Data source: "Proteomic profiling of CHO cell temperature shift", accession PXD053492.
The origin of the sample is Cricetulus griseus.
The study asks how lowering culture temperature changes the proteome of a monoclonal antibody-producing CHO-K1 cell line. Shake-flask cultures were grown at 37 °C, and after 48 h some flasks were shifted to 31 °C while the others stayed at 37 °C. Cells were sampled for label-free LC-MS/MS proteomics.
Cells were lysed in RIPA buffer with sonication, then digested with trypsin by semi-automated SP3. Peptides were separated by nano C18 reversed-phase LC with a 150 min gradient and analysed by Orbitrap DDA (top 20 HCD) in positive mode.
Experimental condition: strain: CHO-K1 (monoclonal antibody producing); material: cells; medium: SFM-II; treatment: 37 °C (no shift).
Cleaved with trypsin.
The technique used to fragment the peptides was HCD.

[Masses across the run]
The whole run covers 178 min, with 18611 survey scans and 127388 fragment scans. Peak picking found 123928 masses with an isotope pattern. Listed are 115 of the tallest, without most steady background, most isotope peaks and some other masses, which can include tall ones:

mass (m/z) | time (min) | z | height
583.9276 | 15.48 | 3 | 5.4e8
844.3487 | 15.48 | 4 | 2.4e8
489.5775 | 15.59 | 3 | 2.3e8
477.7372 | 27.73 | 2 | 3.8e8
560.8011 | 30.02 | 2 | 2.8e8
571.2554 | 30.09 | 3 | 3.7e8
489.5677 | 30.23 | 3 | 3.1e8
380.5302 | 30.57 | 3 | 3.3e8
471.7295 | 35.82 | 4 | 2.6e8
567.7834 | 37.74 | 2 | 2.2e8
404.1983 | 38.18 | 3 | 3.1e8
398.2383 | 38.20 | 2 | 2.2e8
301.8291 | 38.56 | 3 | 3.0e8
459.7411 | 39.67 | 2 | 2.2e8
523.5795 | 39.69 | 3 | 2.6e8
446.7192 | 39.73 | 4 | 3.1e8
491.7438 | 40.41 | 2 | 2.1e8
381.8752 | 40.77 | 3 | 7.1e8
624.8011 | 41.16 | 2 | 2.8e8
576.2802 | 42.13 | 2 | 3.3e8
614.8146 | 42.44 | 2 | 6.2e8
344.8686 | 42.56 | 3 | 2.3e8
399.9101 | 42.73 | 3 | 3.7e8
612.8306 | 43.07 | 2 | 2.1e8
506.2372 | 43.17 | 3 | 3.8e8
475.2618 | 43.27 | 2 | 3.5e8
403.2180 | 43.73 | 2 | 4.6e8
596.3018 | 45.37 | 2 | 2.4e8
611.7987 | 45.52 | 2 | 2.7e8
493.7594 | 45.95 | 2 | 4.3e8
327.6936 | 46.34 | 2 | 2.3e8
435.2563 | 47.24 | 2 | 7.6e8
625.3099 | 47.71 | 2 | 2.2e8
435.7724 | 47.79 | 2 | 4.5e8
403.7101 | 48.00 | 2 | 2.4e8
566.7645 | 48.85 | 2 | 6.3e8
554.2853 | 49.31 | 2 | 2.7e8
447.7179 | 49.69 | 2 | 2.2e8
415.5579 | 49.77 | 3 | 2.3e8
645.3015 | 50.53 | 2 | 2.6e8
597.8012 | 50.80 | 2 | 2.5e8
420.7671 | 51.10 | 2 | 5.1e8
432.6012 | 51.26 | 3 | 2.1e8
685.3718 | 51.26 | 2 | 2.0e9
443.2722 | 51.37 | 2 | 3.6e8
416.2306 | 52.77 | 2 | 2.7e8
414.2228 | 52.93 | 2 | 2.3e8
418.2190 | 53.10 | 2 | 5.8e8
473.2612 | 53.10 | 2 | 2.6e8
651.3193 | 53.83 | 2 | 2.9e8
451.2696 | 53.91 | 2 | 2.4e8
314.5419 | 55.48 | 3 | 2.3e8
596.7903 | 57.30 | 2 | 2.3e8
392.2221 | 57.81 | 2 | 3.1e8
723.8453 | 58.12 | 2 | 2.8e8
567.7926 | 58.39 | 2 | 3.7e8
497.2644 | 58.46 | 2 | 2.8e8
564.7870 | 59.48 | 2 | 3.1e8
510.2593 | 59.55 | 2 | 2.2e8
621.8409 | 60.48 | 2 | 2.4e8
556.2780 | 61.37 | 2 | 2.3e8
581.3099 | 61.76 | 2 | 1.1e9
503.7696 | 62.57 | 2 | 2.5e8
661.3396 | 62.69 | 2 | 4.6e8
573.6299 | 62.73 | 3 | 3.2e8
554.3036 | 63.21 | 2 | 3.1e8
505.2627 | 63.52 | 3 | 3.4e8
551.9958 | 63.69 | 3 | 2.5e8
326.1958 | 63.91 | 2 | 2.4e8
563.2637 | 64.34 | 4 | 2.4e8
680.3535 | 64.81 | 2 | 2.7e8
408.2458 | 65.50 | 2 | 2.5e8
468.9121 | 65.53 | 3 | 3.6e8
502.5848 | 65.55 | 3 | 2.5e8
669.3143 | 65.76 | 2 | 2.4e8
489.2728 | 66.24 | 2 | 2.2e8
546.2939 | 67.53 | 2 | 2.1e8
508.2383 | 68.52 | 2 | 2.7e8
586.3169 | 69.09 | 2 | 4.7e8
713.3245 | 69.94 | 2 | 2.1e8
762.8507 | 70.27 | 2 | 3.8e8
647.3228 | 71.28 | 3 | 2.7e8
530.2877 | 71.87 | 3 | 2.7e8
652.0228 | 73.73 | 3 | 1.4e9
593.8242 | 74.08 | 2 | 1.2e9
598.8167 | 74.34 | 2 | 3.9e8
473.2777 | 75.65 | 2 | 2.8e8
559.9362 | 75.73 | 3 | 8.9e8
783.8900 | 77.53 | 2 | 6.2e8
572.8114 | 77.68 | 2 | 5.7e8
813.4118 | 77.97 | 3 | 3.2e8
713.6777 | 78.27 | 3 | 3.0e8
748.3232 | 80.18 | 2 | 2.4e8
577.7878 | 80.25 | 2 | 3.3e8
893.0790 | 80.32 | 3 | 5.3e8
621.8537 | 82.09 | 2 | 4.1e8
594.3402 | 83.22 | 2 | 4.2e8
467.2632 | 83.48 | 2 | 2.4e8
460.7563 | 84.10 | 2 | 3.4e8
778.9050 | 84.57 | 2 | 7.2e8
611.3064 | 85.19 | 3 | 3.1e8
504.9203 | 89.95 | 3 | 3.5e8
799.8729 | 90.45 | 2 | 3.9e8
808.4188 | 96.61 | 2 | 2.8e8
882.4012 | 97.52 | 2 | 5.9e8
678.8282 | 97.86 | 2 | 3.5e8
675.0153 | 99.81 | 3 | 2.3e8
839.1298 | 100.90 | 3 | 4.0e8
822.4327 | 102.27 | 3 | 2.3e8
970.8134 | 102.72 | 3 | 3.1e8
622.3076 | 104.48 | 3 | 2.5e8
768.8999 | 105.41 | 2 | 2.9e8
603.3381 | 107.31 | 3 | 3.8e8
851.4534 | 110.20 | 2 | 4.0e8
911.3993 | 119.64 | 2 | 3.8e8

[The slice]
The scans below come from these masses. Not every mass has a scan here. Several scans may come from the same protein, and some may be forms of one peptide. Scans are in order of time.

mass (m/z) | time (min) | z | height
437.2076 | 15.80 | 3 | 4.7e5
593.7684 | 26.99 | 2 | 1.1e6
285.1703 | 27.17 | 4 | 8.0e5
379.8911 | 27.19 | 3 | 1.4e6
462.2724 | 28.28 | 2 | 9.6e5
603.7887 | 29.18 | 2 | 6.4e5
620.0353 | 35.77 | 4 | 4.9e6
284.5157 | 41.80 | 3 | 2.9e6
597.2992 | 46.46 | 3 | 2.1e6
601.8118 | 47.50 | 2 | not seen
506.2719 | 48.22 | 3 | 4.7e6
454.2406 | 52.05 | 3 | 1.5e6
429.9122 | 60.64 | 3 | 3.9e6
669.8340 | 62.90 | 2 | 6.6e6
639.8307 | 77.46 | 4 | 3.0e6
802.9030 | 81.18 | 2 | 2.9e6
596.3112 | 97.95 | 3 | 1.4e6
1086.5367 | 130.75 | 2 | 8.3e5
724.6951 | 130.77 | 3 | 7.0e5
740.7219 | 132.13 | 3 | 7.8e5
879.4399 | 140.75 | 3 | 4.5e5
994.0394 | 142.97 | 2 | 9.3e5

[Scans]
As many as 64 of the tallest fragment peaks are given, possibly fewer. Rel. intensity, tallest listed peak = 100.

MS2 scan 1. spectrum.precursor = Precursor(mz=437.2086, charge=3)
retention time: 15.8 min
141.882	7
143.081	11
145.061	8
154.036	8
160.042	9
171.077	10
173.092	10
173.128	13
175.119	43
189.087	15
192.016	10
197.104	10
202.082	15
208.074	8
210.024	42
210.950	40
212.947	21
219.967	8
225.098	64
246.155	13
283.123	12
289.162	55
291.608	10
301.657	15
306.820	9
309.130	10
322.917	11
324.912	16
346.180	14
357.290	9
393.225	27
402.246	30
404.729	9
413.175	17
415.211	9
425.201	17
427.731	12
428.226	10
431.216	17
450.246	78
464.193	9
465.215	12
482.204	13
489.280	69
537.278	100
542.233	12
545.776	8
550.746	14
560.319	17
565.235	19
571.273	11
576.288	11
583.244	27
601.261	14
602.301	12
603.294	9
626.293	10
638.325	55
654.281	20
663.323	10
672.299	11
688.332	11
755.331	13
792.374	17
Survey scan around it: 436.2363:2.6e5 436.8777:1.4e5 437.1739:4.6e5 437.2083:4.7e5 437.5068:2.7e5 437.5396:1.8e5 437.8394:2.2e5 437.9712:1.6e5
Fragment assignments:
y1 +R 175.119
y2 +A 246.155
y3 +F 393.225
y4 +G 450.246
y5 +S 537.278
y6 +T 638.325
b2 +SH 225.098
b4 +ST 413.175
b6 +ST 601.261
b7 +A 672.299
y7-H2O++ 346.180
b5-H2O 482.204
b6-H2O 583.244
b7-H2O 654.281
b8-H2O 755.331
a2 197.104
SG internal 145.061
ST-H2O internal 171.077
TA internal 173.092
ST internal 189.087
Possible peptides:
  SHSTSTATSGFAR (high, 99%)
Protein: Peroxisomal multifunctional enzyme type 2 (H671_2g5588, A0A061IM51)

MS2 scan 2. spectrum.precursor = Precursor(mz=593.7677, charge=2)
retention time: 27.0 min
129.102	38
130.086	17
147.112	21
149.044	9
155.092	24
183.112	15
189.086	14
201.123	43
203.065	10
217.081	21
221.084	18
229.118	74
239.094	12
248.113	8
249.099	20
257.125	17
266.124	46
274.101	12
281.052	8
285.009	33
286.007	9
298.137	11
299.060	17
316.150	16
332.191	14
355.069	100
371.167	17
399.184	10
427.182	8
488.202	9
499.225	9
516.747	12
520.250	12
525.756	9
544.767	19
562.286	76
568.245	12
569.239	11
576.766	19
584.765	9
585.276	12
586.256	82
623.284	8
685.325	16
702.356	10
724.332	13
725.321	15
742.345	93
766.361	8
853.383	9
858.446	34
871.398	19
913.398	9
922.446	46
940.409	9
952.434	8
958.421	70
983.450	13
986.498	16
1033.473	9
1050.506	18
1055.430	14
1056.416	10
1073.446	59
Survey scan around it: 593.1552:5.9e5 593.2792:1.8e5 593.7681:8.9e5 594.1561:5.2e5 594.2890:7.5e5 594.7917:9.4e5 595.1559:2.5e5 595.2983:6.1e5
Fragment assignments:
y2 +HT 257.125
y3 +N 371.167
y4 +Q 499.225
y5 +S 586.256
y6 +V 685.325
y7 +G 742.345
y9 +SE 958.421
y10 +D 1073.446
b2 +ID 229.118
b3 +S 316.150
y5-H2O 568.245
y7-H2O 724.332
y7-NH3 725.321
y8-H2O 853.383
y9-H2O 940.409
y10-H2O 1055.430
y10-NH3 1056.416
b3-H2O 298.137
b4-H2O 427.182
a2 201.123
precursor-H2O++ 584.765
SE-CO internal 189.086
DS internal 203.065
SE internal 217.081
SEG internal 274.101
Possible peptides:
  IDSEGVSQNHT (high, 99%)
Protein: Peroxisomal multifunctional enzyme type 2 (H671_2g5588, A0A061IM51)

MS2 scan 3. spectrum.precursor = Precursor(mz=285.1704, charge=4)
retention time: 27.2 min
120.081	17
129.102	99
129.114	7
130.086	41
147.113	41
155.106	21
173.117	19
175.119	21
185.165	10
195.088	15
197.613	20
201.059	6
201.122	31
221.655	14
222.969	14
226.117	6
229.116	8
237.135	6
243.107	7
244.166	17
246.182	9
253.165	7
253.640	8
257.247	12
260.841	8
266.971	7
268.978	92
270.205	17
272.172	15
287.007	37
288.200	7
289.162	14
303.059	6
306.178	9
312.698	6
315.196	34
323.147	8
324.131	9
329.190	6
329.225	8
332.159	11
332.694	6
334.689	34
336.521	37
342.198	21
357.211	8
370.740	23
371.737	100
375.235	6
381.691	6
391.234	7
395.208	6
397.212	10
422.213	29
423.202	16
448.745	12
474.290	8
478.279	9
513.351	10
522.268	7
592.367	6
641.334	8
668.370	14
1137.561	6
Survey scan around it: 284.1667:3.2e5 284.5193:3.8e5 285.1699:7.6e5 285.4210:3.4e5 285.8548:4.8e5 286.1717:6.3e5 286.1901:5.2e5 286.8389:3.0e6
Fragment assignments:
y1 +K 147.113
y2 +V 246.182
y4 +EV 474.290
y5++ +H 306.178
y6 +G 668.370
y6++ 334.689
y7++ +I 391.234
y8++ +D 448.745
y9+++ +K 342.198
b3 +LKD 357.211
b6++ +IGH 332.694
b7++ +E 397.212
y1-H2O 129.102
y1-NH3 130.086
Possible peptides:
  LKDIGHEVVK (high, 99%)
Protein: Peroxisomal multifunctional enzyme type 2 (H671_2g5588, A0A061IM51)

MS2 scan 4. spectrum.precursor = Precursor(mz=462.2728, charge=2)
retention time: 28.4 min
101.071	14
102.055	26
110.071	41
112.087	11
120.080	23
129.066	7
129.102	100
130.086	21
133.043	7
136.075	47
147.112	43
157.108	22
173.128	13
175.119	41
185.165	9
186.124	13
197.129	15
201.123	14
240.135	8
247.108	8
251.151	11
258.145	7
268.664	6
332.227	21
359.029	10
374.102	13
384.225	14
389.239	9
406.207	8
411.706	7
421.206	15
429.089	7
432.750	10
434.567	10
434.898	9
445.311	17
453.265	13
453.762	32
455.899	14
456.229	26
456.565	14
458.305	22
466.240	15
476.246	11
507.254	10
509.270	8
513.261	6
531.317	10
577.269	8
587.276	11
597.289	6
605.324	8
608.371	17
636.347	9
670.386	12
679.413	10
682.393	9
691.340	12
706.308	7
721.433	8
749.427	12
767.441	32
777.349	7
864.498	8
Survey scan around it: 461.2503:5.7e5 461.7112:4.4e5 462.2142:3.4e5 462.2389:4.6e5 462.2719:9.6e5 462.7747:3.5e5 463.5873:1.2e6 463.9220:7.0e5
Fragment assignments:
y1 +R 175.119
y4 +AVL 458.305
y6 +PD 670.386
y7 +P 767.441
y7++ 384.225
b4 466.240
b6 +AV 636.347
b7 +L 749.427
y1-H2O 157.108
a7 721.433
precursor-H2O++ 453.265
precursor-NH3++ 453.762
immonium R-NH3 112.087
Possible peptides:
  RPPDAVLR (high, 99%)
Protein: Peroxisomal multifunctional enzyme type 2 (H671_2g5588, A0A061IM51)
Likely also present: M[Oxidation]KETAEAYLGKK, 3+, precursor 462.24. Ions: y1 147.112, y3 332.227, y4 445.311, y5 608.371, y6 679.413, b6 706.308, b7 777.349

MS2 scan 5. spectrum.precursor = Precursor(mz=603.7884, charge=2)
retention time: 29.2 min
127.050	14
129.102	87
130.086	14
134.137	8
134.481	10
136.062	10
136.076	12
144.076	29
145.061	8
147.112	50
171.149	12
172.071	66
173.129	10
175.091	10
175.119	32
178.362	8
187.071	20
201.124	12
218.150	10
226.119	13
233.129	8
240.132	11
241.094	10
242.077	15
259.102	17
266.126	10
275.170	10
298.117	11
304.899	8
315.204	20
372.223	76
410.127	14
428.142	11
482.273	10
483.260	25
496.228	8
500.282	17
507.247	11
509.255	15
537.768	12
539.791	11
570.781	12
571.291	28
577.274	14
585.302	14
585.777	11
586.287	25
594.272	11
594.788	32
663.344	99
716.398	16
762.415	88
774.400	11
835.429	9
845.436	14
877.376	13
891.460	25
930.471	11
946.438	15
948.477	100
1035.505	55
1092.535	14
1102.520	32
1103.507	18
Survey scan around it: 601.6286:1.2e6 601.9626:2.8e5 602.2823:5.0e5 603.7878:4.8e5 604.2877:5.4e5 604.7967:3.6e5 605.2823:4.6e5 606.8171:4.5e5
Fragment assignments:
y1 +K 147.112
y2 +A 218.150
y3 +P 315.204
y4 +G 372.223
y5 +Q 500.282
y6 +Y 663.344
y7 +V 762.415
y8 +E 891.460
y9 +G 948.477
y10 +S 1035.505
y11 +G 1092.535
b2 +NG 172.071
b3 +S 259.102
y1-H2O 129.102
y1-NH3 130.086
y2-NH3 201.124
y5-NH3 483.260
y9-H2O 930.471
y10-H2O++ 509.255
y11-H2O++ 537.768
b3-H2O 241.094
b3-NH3 242.077
b4-H2O 298.117
b5-NH3 428.142
a2 144.076
precursor-H2O++ 594.788
GS-H2O internal 127.050
GS internal 145.061
GE internal 187.071
GPA internal 226.119
immonium Y 136.076
Possible peptides:
  NGSGEVYQGPAK (high, 99%)
Protein: Peroxisomal multifunctional enzyme type 2 (H671_2g5588, A0A061IM51)

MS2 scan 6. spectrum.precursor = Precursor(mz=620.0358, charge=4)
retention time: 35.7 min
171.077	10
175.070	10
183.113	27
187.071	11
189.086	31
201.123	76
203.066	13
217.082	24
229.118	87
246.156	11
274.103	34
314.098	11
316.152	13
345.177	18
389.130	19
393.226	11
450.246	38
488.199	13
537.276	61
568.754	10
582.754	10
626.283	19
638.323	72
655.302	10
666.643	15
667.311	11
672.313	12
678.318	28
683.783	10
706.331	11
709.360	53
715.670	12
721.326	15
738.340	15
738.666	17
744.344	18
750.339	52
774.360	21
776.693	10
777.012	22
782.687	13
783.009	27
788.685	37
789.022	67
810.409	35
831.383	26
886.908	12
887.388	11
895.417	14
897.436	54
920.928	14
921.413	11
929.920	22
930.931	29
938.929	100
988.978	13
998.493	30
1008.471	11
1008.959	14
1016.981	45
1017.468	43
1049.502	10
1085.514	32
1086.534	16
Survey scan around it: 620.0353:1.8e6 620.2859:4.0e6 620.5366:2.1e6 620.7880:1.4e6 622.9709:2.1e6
Relative to scan 1, the neutral mass is about 1167.51 Da heavier. The peaks in common include scan 1's y2, y3, y4, y5 and y6.
Fragment assignments:
y2 +AR 246.156
y3 +F 393.226
y4 +G 450.246
y5 +S 537.276
y6 +T 638.323
y7 +A 709.360
y8 +T 810.409
y9 +S 897.436
y10 +T 998.493
y11 +S 1085.514
y13++ +SH 655.302
y15++ +HT 774.360
y16++ +N 831.383
y17++ +Q 895.417
y18++ +S 938.929
y18+++ 626.283
y20++ +GV 1016.981
y20+++ 678.318
y21+++ +E 721.326
y22+++ +S 750.339
y23+++ +D 788.685
b2 +ID 229.118
b3 +S 316.152
y17-NH3++ 886.908
y18-H2O++ 929.920
y20-NH3++ 1008.471
a2 201.123
TS-H2O internal 171.077
DS-CO internal 175.070
EG internal 187.071
TS internal 189.086
DS internal 203.066
SE internal 217.082
SEG internal 274.103
DSEG internal 389.130
y23+++ 13C 789.022
Possible peptides:
  IDSEGVSQNHTSHSTSTATSGFAR (high, 99%)
Protein: Peroxisomal multifunctional enzyme type 2 (H671_2g5588, A0A061IM51)

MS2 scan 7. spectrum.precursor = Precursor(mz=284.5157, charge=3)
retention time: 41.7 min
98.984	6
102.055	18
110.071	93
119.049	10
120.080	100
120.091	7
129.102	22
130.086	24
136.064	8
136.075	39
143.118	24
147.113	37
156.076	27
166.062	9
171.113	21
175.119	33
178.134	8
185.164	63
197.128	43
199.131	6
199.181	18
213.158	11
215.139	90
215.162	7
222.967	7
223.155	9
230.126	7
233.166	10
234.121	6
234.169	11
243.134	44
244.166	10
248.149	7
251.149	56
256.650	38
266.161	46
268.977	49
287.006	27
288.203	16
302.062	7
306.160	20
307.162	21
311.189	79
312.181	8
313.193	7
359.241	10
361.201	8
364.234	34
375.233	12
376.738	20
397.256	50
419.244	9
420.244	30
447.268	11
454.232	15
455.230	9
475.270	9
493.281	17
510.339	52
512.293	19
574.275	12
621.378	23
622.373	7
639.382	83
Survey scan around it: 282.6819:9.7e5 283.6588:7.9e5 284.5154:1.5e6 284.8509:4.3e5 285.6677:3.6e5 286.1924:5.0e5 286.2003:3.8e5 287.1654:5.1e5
Fragment assignments:
y1 +K 147.113
y3 +LH 397.256
y3++ 199.131
y4 +I 510.339
y5 +E 639.382
y6++ +I 376.738
b2 +VI 213.158
y1-H2O 129.102
y1-NH3 130.086
y2-H2O 266.161
y5-H2O++ 311.189
a2 185.164
ILH internal 364.234
immonium E 102.055
immonium H 110.071
Possible peptides:
  VIEILHK (high, 99%)
Protein: Peroxisomal multifunctional enzyme type 2 (H671_2g5588, A0A061IM51)

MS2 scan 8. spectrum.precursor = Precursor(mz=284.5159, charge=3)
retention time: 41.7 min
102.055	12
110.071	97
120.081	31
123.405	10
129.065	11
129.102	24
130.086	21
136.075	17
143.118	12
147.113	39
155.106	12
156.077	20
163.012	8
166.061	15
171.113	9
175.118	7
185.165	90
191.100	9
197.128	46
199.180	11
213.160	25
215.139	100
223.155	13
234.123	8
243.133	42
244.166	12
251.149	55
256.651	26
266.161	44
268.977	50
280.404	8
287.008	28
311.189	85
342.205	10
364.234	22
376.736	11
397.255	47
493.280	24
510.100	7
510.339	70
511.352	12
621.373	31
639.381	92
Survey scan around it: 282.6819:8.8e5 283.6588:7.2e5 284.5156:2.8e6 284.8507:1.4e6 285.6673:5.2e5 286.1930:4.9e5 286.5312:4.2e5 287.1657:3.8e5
Same precursor as scan 7 and at about the same time. Shared peaks include scan 7's b2, y1, y3, y4, y5 and y6++.
Fragment assignments:
y1 +K 147.113
y3 +LH 397.255
y4 +I 510.339
y5 +E 639.381
y6++ +I 376.736
b2 +VI 213.160
b3 +E 342.205
y1-H2O 129.102
y1-NH3 130.086
y2-H2O 266.161
y5-H2O 621.373
y5-H2O++ 311.189
a2 185.165
IE-CO internal 215.139
LH-CO internal 223.155
IE internal 243.133
LH internal 251.149
ILH internal 364.234
EILH internal 493.280
immonium E 102.055
immonium H 110.071
Possible peptides:
  VIEILHK (high, 99%)
Protein: Peroxisomal multifunctional enzyme type 2 (H671_2g5588, A0A061IM51)

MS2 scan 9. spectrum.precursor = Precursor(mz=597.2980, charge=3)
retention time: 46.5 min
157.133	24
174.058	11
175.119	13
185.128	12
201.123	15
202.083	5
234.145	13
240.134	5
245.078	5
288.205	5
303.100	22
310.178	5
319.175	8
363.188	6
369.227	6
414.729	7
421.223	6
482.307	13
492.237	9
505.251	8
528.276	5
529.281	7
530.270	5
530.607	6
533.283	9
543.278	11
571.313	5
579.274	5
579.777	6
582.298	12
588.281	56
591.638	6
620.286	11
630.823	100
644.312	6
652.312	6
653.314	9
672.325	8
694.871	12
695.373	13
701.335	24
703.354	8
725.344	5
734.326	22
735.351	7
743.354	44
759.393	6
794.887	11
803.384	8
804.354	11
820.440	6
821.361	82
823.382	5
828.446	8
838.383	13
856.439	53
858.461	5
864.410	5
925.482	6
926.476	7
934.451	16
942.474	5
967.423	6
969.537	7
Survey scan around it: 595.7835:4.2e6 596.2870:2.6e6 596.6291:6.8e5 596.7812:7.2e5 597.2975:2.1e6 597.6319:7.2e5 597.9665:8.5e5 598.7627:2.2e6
Fragment assignments:
y2 +SK 234.145
y3 +E 363.188
y4 +E 492.237
y5 +Q 620.286
y6 +N 734.326
y7 +S 821.361
y8 +L 934.451
y14++ 803.384
b2 +AL 185.128
b5 +EKE 571.313
b7 +GD 743.354
b8 +I 856.439
b9 +L 969.537
b7-H2O 725.344
a2 157.133
a8 828.446
Possible peptides:
  ALEKEGDILSNQEESK (high, 99%)
Protein: DNA fragmentation factor subunit alpha (Dffa, A0A8C2MJP3)

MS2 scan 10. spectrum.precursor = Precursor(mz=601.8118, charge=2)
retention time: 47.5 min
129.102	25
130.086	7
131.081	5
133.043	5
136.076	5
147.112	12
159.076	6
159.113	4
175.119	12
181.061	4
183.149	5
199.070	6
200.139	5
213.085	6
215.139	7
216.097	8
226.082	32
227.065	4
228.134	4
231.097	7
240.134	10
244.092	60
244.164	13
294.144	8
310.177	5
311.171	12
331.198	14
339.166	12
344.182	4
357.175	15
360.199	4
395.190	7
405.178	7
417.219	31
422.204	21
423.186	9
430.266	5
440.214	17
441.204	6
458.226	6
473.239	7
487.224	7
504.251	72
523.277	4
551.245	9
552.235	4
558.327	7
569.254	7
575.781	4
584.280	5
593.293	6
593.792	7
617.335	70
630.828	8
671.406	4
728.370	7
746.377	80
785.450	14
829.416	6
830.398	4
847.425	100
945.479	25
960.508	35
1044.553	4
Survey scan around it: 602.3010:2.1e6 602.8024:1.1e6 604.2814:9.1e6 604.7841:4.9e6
Fragment assignments:
y1 +K 147.112
y2 +P 244.164
y3 +S 331.198
y4 +V 430.266
y5 +Q 558.327
y6 +L 671.406
y7 +N 785.450
y8 +C[Carbamidomethyl] 945.479
y8++ 473.239
y9 +V 1044.553
b2 +AS 159.076
y1-H2O 129.102
y1-NH3 130.086
b3-H2O 240.134
a2 131.081
precursor-NH3++ 593.293
immonium C(cam) 133.043
precursor-NH3++ 13C 593.792
Possible peptides:
  ASVC[Carbamidomethyl]NLQVSPK (fairly high, 90%)
Protein: Phosphatidylinositol 4-phosphate 3-kinase C2 domain-containing subunit alpha (Pik3c2a, A0A8C2LR00)

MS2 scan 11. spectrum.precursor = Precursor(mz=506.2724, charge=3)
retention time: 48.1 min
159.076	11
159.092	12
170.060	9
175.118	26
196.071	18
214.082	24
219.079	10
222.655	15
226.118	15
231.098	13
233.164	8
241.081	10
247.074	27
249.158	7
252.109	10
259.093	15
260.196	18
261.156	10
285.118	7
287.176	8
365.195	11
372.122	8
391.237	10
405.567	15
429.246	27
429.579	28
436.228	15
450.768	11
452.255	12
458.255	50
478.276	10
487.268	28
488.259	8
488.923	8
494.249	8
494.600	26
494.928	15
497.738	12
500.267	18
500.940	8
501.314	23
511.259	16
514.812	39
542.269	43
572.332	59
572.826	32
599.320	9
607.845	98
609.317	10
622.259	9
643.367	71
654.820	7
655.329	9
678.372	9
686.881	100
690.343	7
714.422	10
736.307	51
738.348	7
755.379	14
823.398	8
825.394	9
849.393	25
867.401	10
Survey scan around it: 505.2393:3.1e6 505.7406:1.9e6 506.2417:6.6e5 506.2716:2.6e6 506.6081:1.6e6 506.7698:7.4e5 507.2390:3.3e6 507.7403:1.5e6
Fragment assignments:
y1 +R 175.118
y3++ +IR 222.655
y4++ +E 287.176
y7++ +VVE 450.768
y8++ +K 514.812
y9++ +D 572.332
y10++ +A 607.845
y11++ +A 643.367
y11+++ 429.246
y12++ +S 686.881
y12+++ 458.255
y13+++ +S 487.268
y12-NH3++ 678.372
b3-H2O 214.082
b4-H2O 285.118
precursor-H2O+++ 500.267
y11+++ 13C 429.579
Possible peptides:
  GSSAADKVVEEIRR (high, 99%)
Protein: Peroxisomal multifunctional enzyme type 2 (H671_2g5588, A0A061IM51)

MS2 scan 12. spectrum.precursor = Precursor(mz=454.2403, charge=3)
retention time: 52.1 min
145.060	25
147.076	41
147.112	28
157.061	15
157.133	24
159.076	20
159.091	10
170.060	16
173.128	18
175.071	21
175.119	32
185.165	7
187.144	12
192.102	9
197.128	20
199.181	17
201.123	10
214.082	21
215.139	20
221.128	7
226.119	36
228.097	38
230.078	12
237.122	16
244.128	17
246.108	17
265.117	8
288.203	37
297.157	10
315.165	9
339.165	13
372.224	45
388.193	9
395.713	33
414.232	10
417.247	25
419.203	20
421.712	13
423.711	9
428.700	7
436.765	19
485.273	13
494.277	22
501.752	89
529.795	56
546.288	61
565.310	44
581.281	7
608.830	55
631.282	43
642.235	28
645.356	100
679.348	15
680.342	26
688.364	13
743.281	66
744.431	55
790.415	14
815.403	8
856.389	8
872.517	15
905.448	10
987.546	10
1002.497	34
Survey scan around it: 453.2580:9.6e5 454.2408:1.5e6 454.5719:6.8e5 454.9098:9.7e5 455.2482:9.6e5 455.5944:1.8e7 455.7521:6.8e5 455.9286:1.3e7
Against scan 11, this peptide measures about 156.10 Da lighter. Shared peaks include that scan's y1. Moved by the same mass, divided by the ion's charge: that scan's y8++ to 436.765 (y7++ here), y9++ to 494.277 (y8++ here), y10++ to 529.795 (y9++ here), y11++ to 565.310 (y10++ here), y12++ to 608.830 (y11++ here).
Fragment assignments:
y1 +R 175.119
y2 +I 288.203
y3 +E 417.247
y4 +E 546.288
y5 +V 645.356
y6 +V 744.431
y7 +K 872.517
y7++ 436.765
y8 +D 987.546
y8++ 494.277
y9++ +A 529.795
y10++ +A 565.310
y11++ +S 608.830
b2 +GS 145.060
y8-H2O++ 485.273
b3-H2O 214.082
SSA-H2O internal 228.097
SSA internal 246.108
ADK internal 315.165
ADKV internal 414.232
Possible peptides:
  GSSAADKVVEEIR (high, 99%)
Protein: Peroxisomal multifunctional enzyme type 2 (H671_2g5588, A0A061IM51)

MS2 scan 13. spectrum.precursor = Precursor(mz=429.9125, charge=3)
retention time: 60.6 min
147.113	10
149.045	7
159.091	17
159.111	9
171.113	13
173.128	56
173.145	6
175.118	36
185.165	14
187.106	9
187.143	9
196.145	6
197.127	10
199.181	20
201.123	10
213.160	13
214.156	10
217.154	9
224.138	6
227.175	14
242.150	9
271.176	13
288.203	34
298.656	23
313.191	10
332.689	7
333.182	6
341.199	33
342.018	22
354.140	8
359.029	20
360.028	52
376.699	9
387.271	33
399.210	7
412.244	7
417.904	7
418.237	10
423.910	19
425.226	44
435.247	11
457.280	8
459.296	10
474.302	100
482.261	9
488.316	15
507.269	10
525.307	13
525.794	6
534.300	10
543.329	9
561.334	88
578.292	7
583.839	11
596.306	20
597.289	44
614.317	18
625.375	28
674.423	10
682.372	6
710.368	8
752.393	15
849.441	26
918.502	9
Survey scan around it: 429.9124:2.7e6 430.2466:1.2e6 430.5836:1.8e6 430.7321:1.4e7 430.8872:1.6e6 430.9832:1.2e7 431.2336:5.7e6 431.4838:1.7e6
Fragment assignments:
y1 +R 175.118
y2 +I 288.203
y3 +V 387.271
y4 +S 474.302
y5 +S 561.334
y6 +L 674.423
b2 +QL 242.150
b5 +KED 614.317
y2-NH3 271.176
y4-NH3 457.280
y5-H2O 543.329
b2-H2O 224.138
b4-NH3 482.261
b5-H2O 596.306
b5-NH3 597.289
b5-H2O++ 298.656
b6-NH3 710.368
b7-NH3++ 399.210
a2 214.156
precursor-H2O+++ 423.910
SV-CO internal 159.111
LS-CO internal 173.128
VI-CO internal 185.165
SV internal 187.106
LS internal 201.123
VI internal 213.160
Possible peptides:
  QLKEDLSSVIR (high, 99%)
Protein: DNA fragmentation factor subunit alpha (Dffa, A0A8C2MJP3)

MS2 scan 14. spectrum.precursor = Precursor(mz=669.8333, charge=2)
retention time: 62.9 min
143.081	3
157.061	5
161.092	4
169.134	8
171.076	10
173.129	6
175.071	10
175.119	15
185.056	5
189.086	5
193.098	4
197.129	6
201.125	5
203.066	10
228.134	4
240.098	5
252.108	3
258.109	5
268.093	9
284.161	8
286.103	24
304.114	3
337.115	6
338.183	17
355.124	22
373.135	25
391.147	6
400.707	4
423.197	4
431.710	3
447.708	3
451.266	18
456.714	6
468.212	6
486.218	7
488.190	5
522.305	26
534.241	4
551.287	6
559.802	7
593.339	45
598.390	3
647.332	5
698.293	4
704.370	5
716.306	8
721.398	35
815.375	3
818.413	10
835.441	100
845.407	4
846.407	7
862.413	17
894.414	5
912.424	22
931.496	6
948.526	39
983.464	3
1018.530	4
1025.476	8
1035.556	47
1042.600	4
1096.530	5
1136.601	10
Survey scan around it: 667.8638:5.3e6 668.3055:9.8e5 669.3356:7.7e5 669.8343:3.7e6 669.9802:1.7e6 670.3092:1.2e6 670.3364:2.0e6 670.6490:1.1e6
Fragment assignments:
y1 +R 175.119
y2 +Y 338.183
y3 +L 451.266
y4 +A 522.305
y5 +A 593.339
y6 +Q 721.398
y7 +N 835.441
y8 +L 948.526
y9 +S 1035.556
y10 +T 1136.601
b2 +DS 203.066
b3 +T 304.114
b4 +S 391.147
y6-NH3 704.370
y7-NH3 818.413
y8-NH3 931.496
y9-NH3 1018.530
y10-H2O++ 559.802
b2-H2O 185.056
b3-H2O 286.103
b4-H2O 373.135
b5-H2O 486.218
a2 175.071
AA internal 143.081
ST-CO internal 161.092
ST-H2O internal 171.076
SL-CO internal 173.129
ST internal 189.086
SL internal 201.125
LN internal 228.134
Possible peptides:
  DSTSLNQAALYR (high, 99%)
Protein: Peroxisomal multifunctional enzyme type 2 (H671_2g5588, A0A061IM51)

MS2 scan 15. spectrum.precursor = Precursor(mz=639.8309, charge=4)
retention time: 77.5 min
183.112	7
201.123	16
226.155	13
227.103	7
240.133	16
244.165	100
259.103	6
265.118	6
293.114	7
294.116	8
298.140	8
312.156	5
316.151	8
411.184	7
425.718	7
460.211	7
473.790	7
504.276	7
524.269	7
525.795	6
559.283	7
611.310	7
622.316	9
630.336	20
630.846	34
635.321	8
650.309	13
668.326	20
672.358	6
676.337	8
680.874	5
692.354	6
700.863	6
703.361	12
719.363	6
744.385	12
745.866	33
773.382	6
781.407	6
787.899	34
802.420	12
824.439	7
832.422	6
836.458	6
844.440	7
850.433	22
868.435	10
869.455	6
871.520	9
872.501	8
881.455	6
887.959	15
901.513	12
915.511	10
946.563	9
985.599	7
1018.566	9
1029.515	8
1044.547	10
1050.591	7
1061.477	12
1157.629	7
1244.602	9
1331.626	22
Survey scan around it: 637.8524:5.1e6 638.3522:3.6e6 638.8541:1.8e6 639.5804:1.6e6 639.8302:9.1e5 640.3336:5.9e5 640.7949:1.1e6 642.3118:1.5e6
Fragment assignments:
y2 +PK 244.165
y6 703.361
y7 +V 802.420
y8 +L 915.511
y9 +E 1044.547
y10 +L 1157.629
y12++ +QD 700.863
y13++ +S 744.385
y14++ +S 787.899
y15++ +L 844.440
y16++ +S 887.959
b6 668.326
b7 +L 781.407
b8 +S 868.435
y2-H2O 226.155
y12-NH3++ 692.354
b2-H2O 240.133
b6-H2O 650.309
b8-H2O 850.433
b8-H2O++ 425.718
precursor-NH3++++ 635.321
LS-H2O internal 183.112
LS internal 201.123
PE internal 227.103
PSPE internal 411.184
PSPEL internal 524.269
Possible peptides:
  EKPSPELSLSSQDLELVSKEDPK via the M+1 peak (high, 99%)
Protein: DNA fragmentation factor subunit alpha (Dffa, A0A8C2MJP3)

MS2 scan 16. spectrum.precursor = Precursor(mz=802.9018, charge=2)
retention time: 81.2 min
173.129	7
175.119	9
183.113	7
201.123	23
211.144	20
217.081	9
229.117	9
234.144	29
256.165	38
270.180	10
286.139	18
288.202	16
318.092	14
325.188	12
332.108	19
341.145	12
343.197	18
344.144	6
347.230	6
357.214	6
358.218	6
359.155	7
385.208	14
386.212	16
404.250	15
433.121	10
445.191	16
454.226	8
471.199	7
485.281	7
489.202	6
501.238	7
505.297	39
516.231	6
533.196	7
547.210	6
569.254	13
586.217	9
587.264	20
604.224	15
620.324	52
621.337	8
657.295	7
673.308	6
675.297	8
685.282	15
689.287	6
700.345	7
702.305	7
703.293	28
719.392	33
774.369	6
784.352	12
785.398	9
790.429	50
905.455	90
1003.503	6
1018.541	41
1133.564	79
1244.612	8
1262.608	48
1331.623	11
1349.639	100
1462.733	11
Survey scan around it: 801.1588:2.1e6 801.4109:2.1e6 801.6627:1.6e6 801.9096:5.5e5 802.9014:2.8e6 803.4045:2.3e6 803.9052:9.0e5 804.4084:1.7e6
Fragment assignments:
y2 +SK 234.144
y3 +I 347.230
y4 +G 404.250
y5 +T 505.297
y6 +D 620.324
y7 +V 719.392
y8 +A 790.429
y9 +D 905.455
y10 +L 1018.541
y11 +D 1133.564
y12 +E 1262.608
y13 +S 1349.639
y14 +L 1462.733
b3 +AAL 256.165
b4 +S 343.197
b6 +ED 587.264
b7 +L 700.345
y13-H2O 1331.623
b4-H2O 325.188
b5-H2O 454.226
b6-H2O 569.254
LS-CO internal 173.129
LS-H2O internal 183.113
LS internal 201.123
SE internal 217.081
DL internal 229.117
DAV internal 286.139
SED internal 332.108
DLD internal 344.144
LSED internal 445.191
Possible peptides:
  AALSEDLDAVDTGISK (high, 99%)
Protein: DNA fragmentation factor subunit alpha (Dffa, A0A8C2MJP3)

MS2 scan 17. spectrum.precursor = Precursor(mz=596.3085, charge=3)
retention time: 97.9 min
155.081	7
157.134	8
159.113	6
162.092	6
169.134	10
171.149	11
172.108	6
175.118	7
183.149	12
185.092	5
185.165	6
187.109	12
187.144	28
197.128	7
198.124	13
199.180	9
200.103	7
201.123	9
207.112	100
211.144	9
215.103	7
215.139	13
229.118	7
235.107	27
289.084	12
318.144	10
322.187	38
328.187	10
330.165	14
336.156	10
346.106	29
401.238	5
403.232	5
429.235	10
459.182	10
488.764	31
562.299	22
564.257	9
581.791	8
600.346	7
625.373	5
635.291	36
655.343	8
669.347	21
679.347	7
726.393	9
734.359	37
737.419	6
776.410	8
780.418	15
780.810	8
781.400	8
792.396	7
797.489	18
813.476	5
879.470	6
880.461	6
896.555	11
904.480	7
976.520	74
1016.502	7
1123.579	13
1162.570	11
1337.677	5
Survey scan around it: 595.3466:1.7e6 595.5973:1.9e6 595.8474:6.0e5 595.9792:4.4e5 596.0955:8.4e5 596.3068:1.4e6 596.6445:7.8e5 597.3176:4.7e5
Fragment assignments:
y1 +R 175.118
y2 +F 322.187
y5 +NKD 679.347
y7 +VT 879.470
y8 +P 976.520
y8++ 488.764
y9 +F 1123.579
y9++ 562.299
y11 +DV 1337.677
y11++ 669.347
y13++ +TI 776.410
b2 +SF 235.107
b3 +T 336.156
b5 +ID 564.257
b3-H2O 318.144
b7-H2O 792.396
a2 207.112
PV-CO internal 169.134
DV-CO internal 187.109
TI-CO internal 187.144
PV internal 197.128
VT internal 201.123
DV internal 215.103
TI internal 215.139
ID internal 229.118
IDV internal 328.187
TID internal 330.165
TIDV internal 429.235
PVTNKD internal 655.343
Possible peptides:
  SFTIDVFPVTNKDFR via the M+1 peak (high, 99%)
Protein: T-complex protein 1 subunit zeta (H671_4g12862, A0A061I221)

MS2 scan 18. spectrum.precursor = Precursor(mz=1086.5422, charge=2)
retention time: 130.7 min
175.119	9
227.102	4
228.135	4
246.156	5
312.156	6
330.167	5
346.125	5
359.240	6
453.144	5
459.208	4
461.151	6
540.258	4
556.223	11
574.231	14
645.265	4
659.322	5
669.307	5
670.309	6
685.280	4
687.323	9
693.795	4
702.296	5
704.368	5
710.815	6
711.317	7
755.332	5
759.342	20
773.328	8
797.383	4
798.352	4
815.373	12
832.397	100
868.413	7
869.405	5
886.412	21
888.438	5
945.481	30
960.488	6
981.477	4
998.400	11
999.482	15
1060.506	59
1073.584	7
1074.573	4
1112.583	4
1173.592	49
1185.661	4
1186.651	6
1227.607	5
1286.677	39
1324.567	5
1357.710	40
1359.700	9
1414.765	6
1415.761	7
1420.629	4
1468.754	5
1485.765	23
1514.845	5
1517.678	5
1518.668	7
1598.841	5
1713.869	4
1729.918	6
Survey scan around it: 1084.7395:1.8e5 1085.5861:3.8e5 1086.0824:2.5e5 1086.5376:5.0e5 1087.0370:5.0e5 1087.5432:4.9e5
Fragment assignments:
y1 +R 175.119
y2 +A 246.156
y3 +L 359.240
y7 832.397
y8 +I 945.481
y9 +D 1060.506
y10 +I 1173.592
y11 +L 1286.677
y12 +A 1357.710
y13 +Q 1485.765
y14 +L 1598.841
y15 +D 1713.869
b3 +LSE 330.167
b4 +E 459.208
b5 +D 574.231
b6 +L 687.323
b7 +Q 815.373
b8 +A 886.412
b10 +LI 1112.583
b11 +D 1227.607
y13-NH3 1468.754
b3-H2O 312.156
b5-H2O 556.223
b6-H2O 669.307
b7-NH3 798.352
b8-H2O 868.413
b9-H2O 981.477
a6 659.322
SEE internal 346.125
SEED internal 461.151
Possible peptides:
  LSEEDLQALIDIPC[Carbamidomethyl]SELAR (high, 99%)
Protein: DNA fragmentation factor subunit alpha (Dffa, A0A8C2MJP3)

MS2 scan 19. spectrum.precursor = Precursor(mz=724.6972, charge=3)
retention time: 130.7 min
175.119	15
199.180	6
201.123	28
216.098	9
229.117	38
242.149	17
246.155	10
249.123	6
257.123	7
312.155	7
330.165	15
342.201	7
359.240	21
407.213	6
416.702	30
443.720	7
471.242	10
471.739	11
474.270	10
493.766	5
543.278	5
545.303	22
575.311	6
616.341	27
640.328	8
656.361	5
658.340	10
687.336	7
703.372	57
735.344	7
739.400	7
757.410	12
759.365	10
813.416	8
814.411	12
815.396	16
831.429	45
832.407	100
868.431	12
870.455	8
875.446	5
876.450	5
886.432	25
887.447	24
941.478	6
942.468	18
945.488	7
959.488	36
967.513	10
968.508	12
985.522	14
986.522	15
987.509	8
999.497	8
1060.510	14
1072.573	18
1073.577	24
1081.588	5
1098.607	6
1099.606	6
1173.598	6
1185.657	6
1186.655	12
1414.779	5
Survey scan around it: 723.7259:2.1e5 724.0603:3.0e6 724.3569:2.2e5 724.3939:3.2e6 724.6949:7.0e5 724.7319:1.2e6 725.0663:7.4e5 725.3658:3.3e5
The same neutral mass as scan 18, in a different charge state and at about the same time. Recurring here: scan 18's b3, y1, y2, y3, y8, y9 and y10.
Fragment assignments:
y1 +R 175.119
y2 +A 246.155
y3 +L 359.240
y5 +SE 575.311
y6 +C[Carbamidomethyl] 735.344
y7++ +P 416.702
y8 +I 945.488
y9 +D 1060.510
y10 +I 1173.598
b2 +LS 201.123
b3 +E 330.165
b9 999.497
b3-H2O 312.155
LID internal 342.201
Possible peptides:
  LSEEDLQALIDIPC[Carbamidomethyl]SELAR (high, 99%)
Protein: DNA fragmentation factor subunit alpha (Dffa, A0A8C2MJP3)
Likely also present: VETLSQVEVILQQSAADIAR, 3+, precursor 724.06. Ions: b2 229.117, y4 474.270, y5 545.303, y6 616.341, b6 658.340, y7 703.372, b7 757.410, y8 831.429, y9 959.488, b9 985.522, y10 1072.573, b10 1098.607, y11 1185.657

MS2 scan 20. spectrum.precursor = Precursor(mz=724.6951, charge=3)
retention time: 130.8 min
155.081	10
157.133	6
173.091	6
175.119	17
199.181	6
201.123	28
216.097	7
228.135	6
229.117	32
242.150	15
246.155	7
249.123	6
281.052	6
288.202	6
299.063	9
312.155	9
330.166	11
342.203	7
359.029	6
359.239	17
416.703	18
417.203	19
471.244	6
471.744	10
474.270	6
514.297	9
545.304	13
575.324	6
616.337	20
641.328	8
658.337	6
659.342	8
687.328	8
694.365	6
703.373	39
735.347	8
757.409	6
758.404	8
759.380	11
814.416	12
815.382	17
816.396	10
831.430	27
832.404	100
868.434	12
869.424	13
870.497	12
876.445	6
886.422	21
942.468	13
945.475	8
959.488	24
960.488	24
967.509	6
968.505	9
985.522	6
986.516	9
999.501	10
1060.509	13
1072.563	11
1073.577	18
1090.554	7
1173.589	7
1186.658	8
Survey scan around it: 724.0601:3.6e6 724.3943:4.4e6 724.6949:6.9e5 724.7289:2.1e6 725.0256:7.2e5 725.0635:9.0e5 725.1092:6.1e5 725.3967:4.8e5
Same precursor as scan 19 and at about the same time. Shared peaks include scan 19's y2, y3, y5, y6, y7++, y8, y9 and y10.
Fragment assignments:
y1 +R 175.119
y2 +A 246.155
y3 +L 359.239
y5 +SE 575.324
y6 +C[Carbamidomethyl] 735.347
y7 +P 832.404
y7++ 416.703
y8 +I 945.475
y9 +D 1060.509
y10 +I 1173.589
b2 +LS 201.123
b3 +E 330.166
b6 +EDL 687.328
b7 +Q 815.382
b8 +A 886.422
b9 +L 999.501
b3-H2O 312.155
LID internal 342.203
y7++ 13C 417.203
Possible peptides:
  LSEEDLQALIDIPC[Carbamidomethyl]SELAR (high, 99%)
Protein: DNA fragmentation factor subunit alpha (Dffa, A0A8C2MJP3)
Likely also present: VETLSQVEVILQQSAADIAR, 3+, precursor 724.06. Ions: b2 229.117, y4 474.270, y5 545.304, b6 658.337, y7 703.373, b7 757.409, y8 831.430, y9 959.488, b9 985.522

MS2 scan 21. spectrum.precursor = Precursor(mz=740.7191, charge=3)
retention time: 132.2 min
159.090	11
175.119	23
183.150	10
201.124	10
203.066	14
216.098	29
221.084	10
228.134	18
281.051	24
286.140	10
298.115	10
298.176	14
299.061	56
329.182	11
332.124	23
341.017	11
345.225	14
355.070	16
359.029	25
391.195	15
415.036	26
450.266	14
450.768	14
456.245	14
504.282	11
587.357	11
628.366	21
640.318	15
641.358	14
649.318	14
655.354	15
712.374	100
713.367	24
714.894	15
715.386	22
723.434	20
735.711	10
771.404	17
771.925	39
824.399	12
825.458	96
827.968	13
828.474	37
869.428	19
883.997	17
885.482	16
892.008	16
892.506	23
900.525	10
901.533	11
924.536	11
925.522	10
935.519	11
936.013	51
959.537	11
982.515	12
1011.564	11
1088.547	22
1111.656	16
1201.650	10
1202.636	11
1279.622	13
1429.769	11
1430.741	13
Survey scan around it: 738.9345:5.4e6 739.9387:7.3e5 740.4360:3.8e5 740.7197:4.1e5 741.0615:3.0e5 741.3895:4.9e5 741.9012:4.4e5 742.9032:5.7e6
Fragment assignments:
y1 +R 175.119
y3 +AV 345.225
y5 +LE 587.357
y8 +EKD 959.537
y9 +E 1088.547
y10 +L 1201.650
y12 +N[Deamidated]L 1429.769
y12++ 715.386
y13++ +I 771.925
y14++ +L 828.474
y15++ +Q 892.506
y16++ +S 936.013
b2 +DS 203.066
y15-NH3++ 883.997
b3-H2O 332.124
SQL internal 329.182
Possible peptides:
  DSFSQLIN[Deamidated]LLEEKDLEAVR (fairly high, 95%)
Protein: ADP-ribosylation factor-like protein 15 (Arl15, A0A9J7J9R1)

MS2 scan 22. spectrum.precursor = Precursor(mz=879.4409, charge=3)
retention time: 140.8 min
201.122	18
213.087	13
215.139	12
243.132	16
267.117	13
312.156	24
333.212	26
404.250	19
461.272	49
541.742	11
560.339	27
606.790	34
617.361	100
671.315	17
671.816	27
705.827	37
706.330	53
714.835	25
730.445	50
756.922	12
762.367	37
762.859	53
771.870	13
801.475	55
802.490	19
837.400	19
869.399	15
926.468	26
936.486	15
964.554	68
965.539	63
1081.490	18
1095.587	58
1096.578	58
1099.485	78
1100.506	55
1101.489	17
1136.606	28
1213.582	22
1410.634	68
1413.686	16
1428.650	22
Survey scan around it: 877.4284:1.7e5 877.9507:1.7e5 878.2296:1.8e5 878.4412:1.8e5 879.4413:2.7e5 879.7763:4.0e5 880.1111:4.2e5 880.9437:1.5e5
Fragment assignments:
y3 +SVK 333.212
y4 +A 404.250
y5 +G 461.272
y6 +V 560.339
y7 +G 617.361
y8 +L 730.445
y9 +A 801.475
y10 +Y 964.554
y11 +M 1095.587
y23++ 1213.582
b7 706.330
b8 +Y 869.399
b10 +TE 1099.485
b13 +LES 1428.650
b10-H2O 1081.490
b13-H2O 1410.634
SI internal 201.122
EL-CO internal 215.139
EL internal 243.132
Possible peptides:
  LPSFSSSYTELESIMYALGVGASVK (high, 98%)
Protein: Peroxisomal multifunctional enzyme type 2 (H671_2g5588, A0A061IM51)

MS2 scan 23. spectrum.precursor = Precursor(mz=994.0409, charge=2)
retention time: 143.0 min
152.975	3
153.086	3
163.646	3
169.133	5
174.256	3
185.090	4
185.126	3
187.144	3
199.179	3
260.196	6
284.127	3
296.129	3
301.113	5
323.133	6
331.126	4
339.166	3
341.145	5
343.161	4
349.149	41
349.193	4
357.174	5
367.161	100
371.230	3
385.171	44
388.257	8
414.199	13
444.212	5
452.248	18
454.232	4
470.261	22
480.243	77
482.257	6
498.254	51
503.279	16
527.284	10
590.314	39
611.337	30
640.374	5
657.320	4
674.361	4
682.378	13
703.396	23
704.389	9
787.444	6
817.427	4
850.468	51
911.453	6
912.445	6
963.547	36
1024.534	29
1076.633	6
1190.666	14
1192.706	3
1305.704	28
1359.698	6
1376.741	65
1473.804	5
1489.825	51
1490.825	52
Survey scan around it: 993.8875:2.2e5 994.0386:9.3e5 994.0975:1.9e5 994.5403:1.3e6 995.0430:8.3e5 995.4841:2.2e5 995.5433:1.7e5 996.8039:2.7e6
Fragment assignments:
y2 +IK 260.196
y3 +Q 388.257
y4 +D 503.279
y5 +S 590.314
y6 +L 703.396
y7 +F 850.468
y8 +I 963.547
y9 +I 1076.633
y10 +N 1190.666
y11 +D 1305.704
y12 +A 1376.741
y13 +I 1489.825
b3 +[Gln->pyro-Glu]-QAT 284.127
b4 +T 385.171
b5 +I 498.254
b6 +I 611.337
b7 +A 682.378
b9 +DN 911.453
b10 +I 1024.534
y3-NH3 371.230
y12-NH3 1359.698
b4-H2O 367.161
b5-H2O 480.243
a4 357.174
a5 470.261
ADN internal 301.113
SDQ internal 331.126
DNI internal 343.161
IADN internal 414.199
LSDQ internal 444.212
y13 13C 1490.825
Possible peptides:
  [Gln->pyro-Glu]-QATTIIADNIIFLSDQIK (high, 99%)
Protein: Single-stranded DNA-binding protein (Ssbp1, G3HGL0)

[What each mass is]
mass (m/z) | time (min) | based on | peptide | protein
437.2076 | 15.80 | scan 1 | SHSTSTATSGFAR | Peroxisomal multifunctional enzyme type 2 (A0A061IM51)
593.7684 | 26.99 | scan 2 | IDSEGVSQNHT | Peroxisomal multifunctional enzyme type 2 (A0A061IM51)
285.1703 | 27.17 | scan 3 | LKDIGHEVVK | Peroxisomal multifunctional enzyme type 2 (A0A061IM51)
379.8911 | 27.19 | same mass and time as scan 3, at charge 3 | LKDIGHEVVK | Peroxisomal multifunctional enzyme type 2 (A0A061IM51)
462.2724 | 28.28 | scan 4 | RPPDAVLR | Peroxisomal multifunctional enzyme type 2 (A0A061IM51)
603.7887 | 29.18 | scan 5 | NGSGEVYQGPAK | Peroxisomal multifunctional enzyme type 2 (A0A061IM51)
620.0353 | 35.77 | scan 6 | IDSEGVSQNHTSHSTSTATSGFAR | Peroxisomal multifunctional enzyme type 2 (A0A061IM51)
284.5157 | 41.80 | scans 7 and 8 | VIEILHK | Peroxisomal multifunctional enzyme type 2 (A0A061IM51)
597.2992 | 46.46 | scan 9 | ALEKEGDILSNQEESK | Dffa
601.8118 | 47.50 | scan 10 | ASVC[Carbamidomethyl]NLQVSPK | Pik3c2a
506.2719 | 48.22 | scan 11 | GSSAADKVVEEIRR | Peroxisomal multifunctional enzyme type 2 (A0A061IM51)
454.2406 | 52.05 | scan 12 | GSSAADKVVEEIR | Peroxisomal multifunctional enzyme type 2 (A0A061IM51)
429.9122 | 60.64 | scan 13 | QLKEDLSSVIR | Dffa
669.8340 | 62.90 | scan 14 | DSTSLNQAALYR | Peroxisomal multifunctional enzyme type 2 (A0A061IM51)
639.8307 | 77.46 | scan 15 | EKPSPELSLSSQDLELVSKEDPK via the M+1 peak | Dffa
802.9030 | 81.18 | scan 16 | AALSEDLDAVDTGISK | Dffa
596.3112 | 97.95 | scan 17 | SFTIDVFPVTNKDFR via the M+1 peak | T-complex protein 1 subunit zeta (A0A061I221)
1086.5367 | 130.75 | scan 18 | LSEEDLQALIDIPC[Carbamidomethyl]SELAR | Dffa
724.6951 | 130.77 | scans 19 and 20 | LSEEDLQALIDIPC[Carbamidomethyl]SELAR | Dffa
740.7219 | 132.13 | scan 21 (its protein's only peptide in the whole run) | DSFSQLIN[Deamidated]LLEEKDLEAVR | Arl15 (rests on one peptide)
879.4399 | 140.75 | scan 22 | LPSFSSSYTELESIMYALGVGASVK | Peroxisomal multifunctional enzyme type 2 (A0A061IM51)
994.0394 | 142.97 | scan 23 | [Gln->pyro-Glu]-QATTIIADNIIFLSDQIK | Ssbp1

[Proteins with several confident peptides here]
- Scans 1, 2, 3, 4, 5, 6, 7, 8, 11, 12, 14 and 22: 11 peptides of Peroxisomal multifunctional enzyme type 2 (H671_2g5588, A0A061IM51). These scans cover residues 51-64, 295-325, 331-355, 486-505, 674-683 and 709-720 of its 775 residues.
- Scans 9, 13, 15, 16, 18, 19 and 20: 5 peptides of DNA fragmentation factor subunit alpha (Dffa, A0A8C2MJP3). These scans cover residues 130-159, 198-229 and 247-269 of its 331 residues.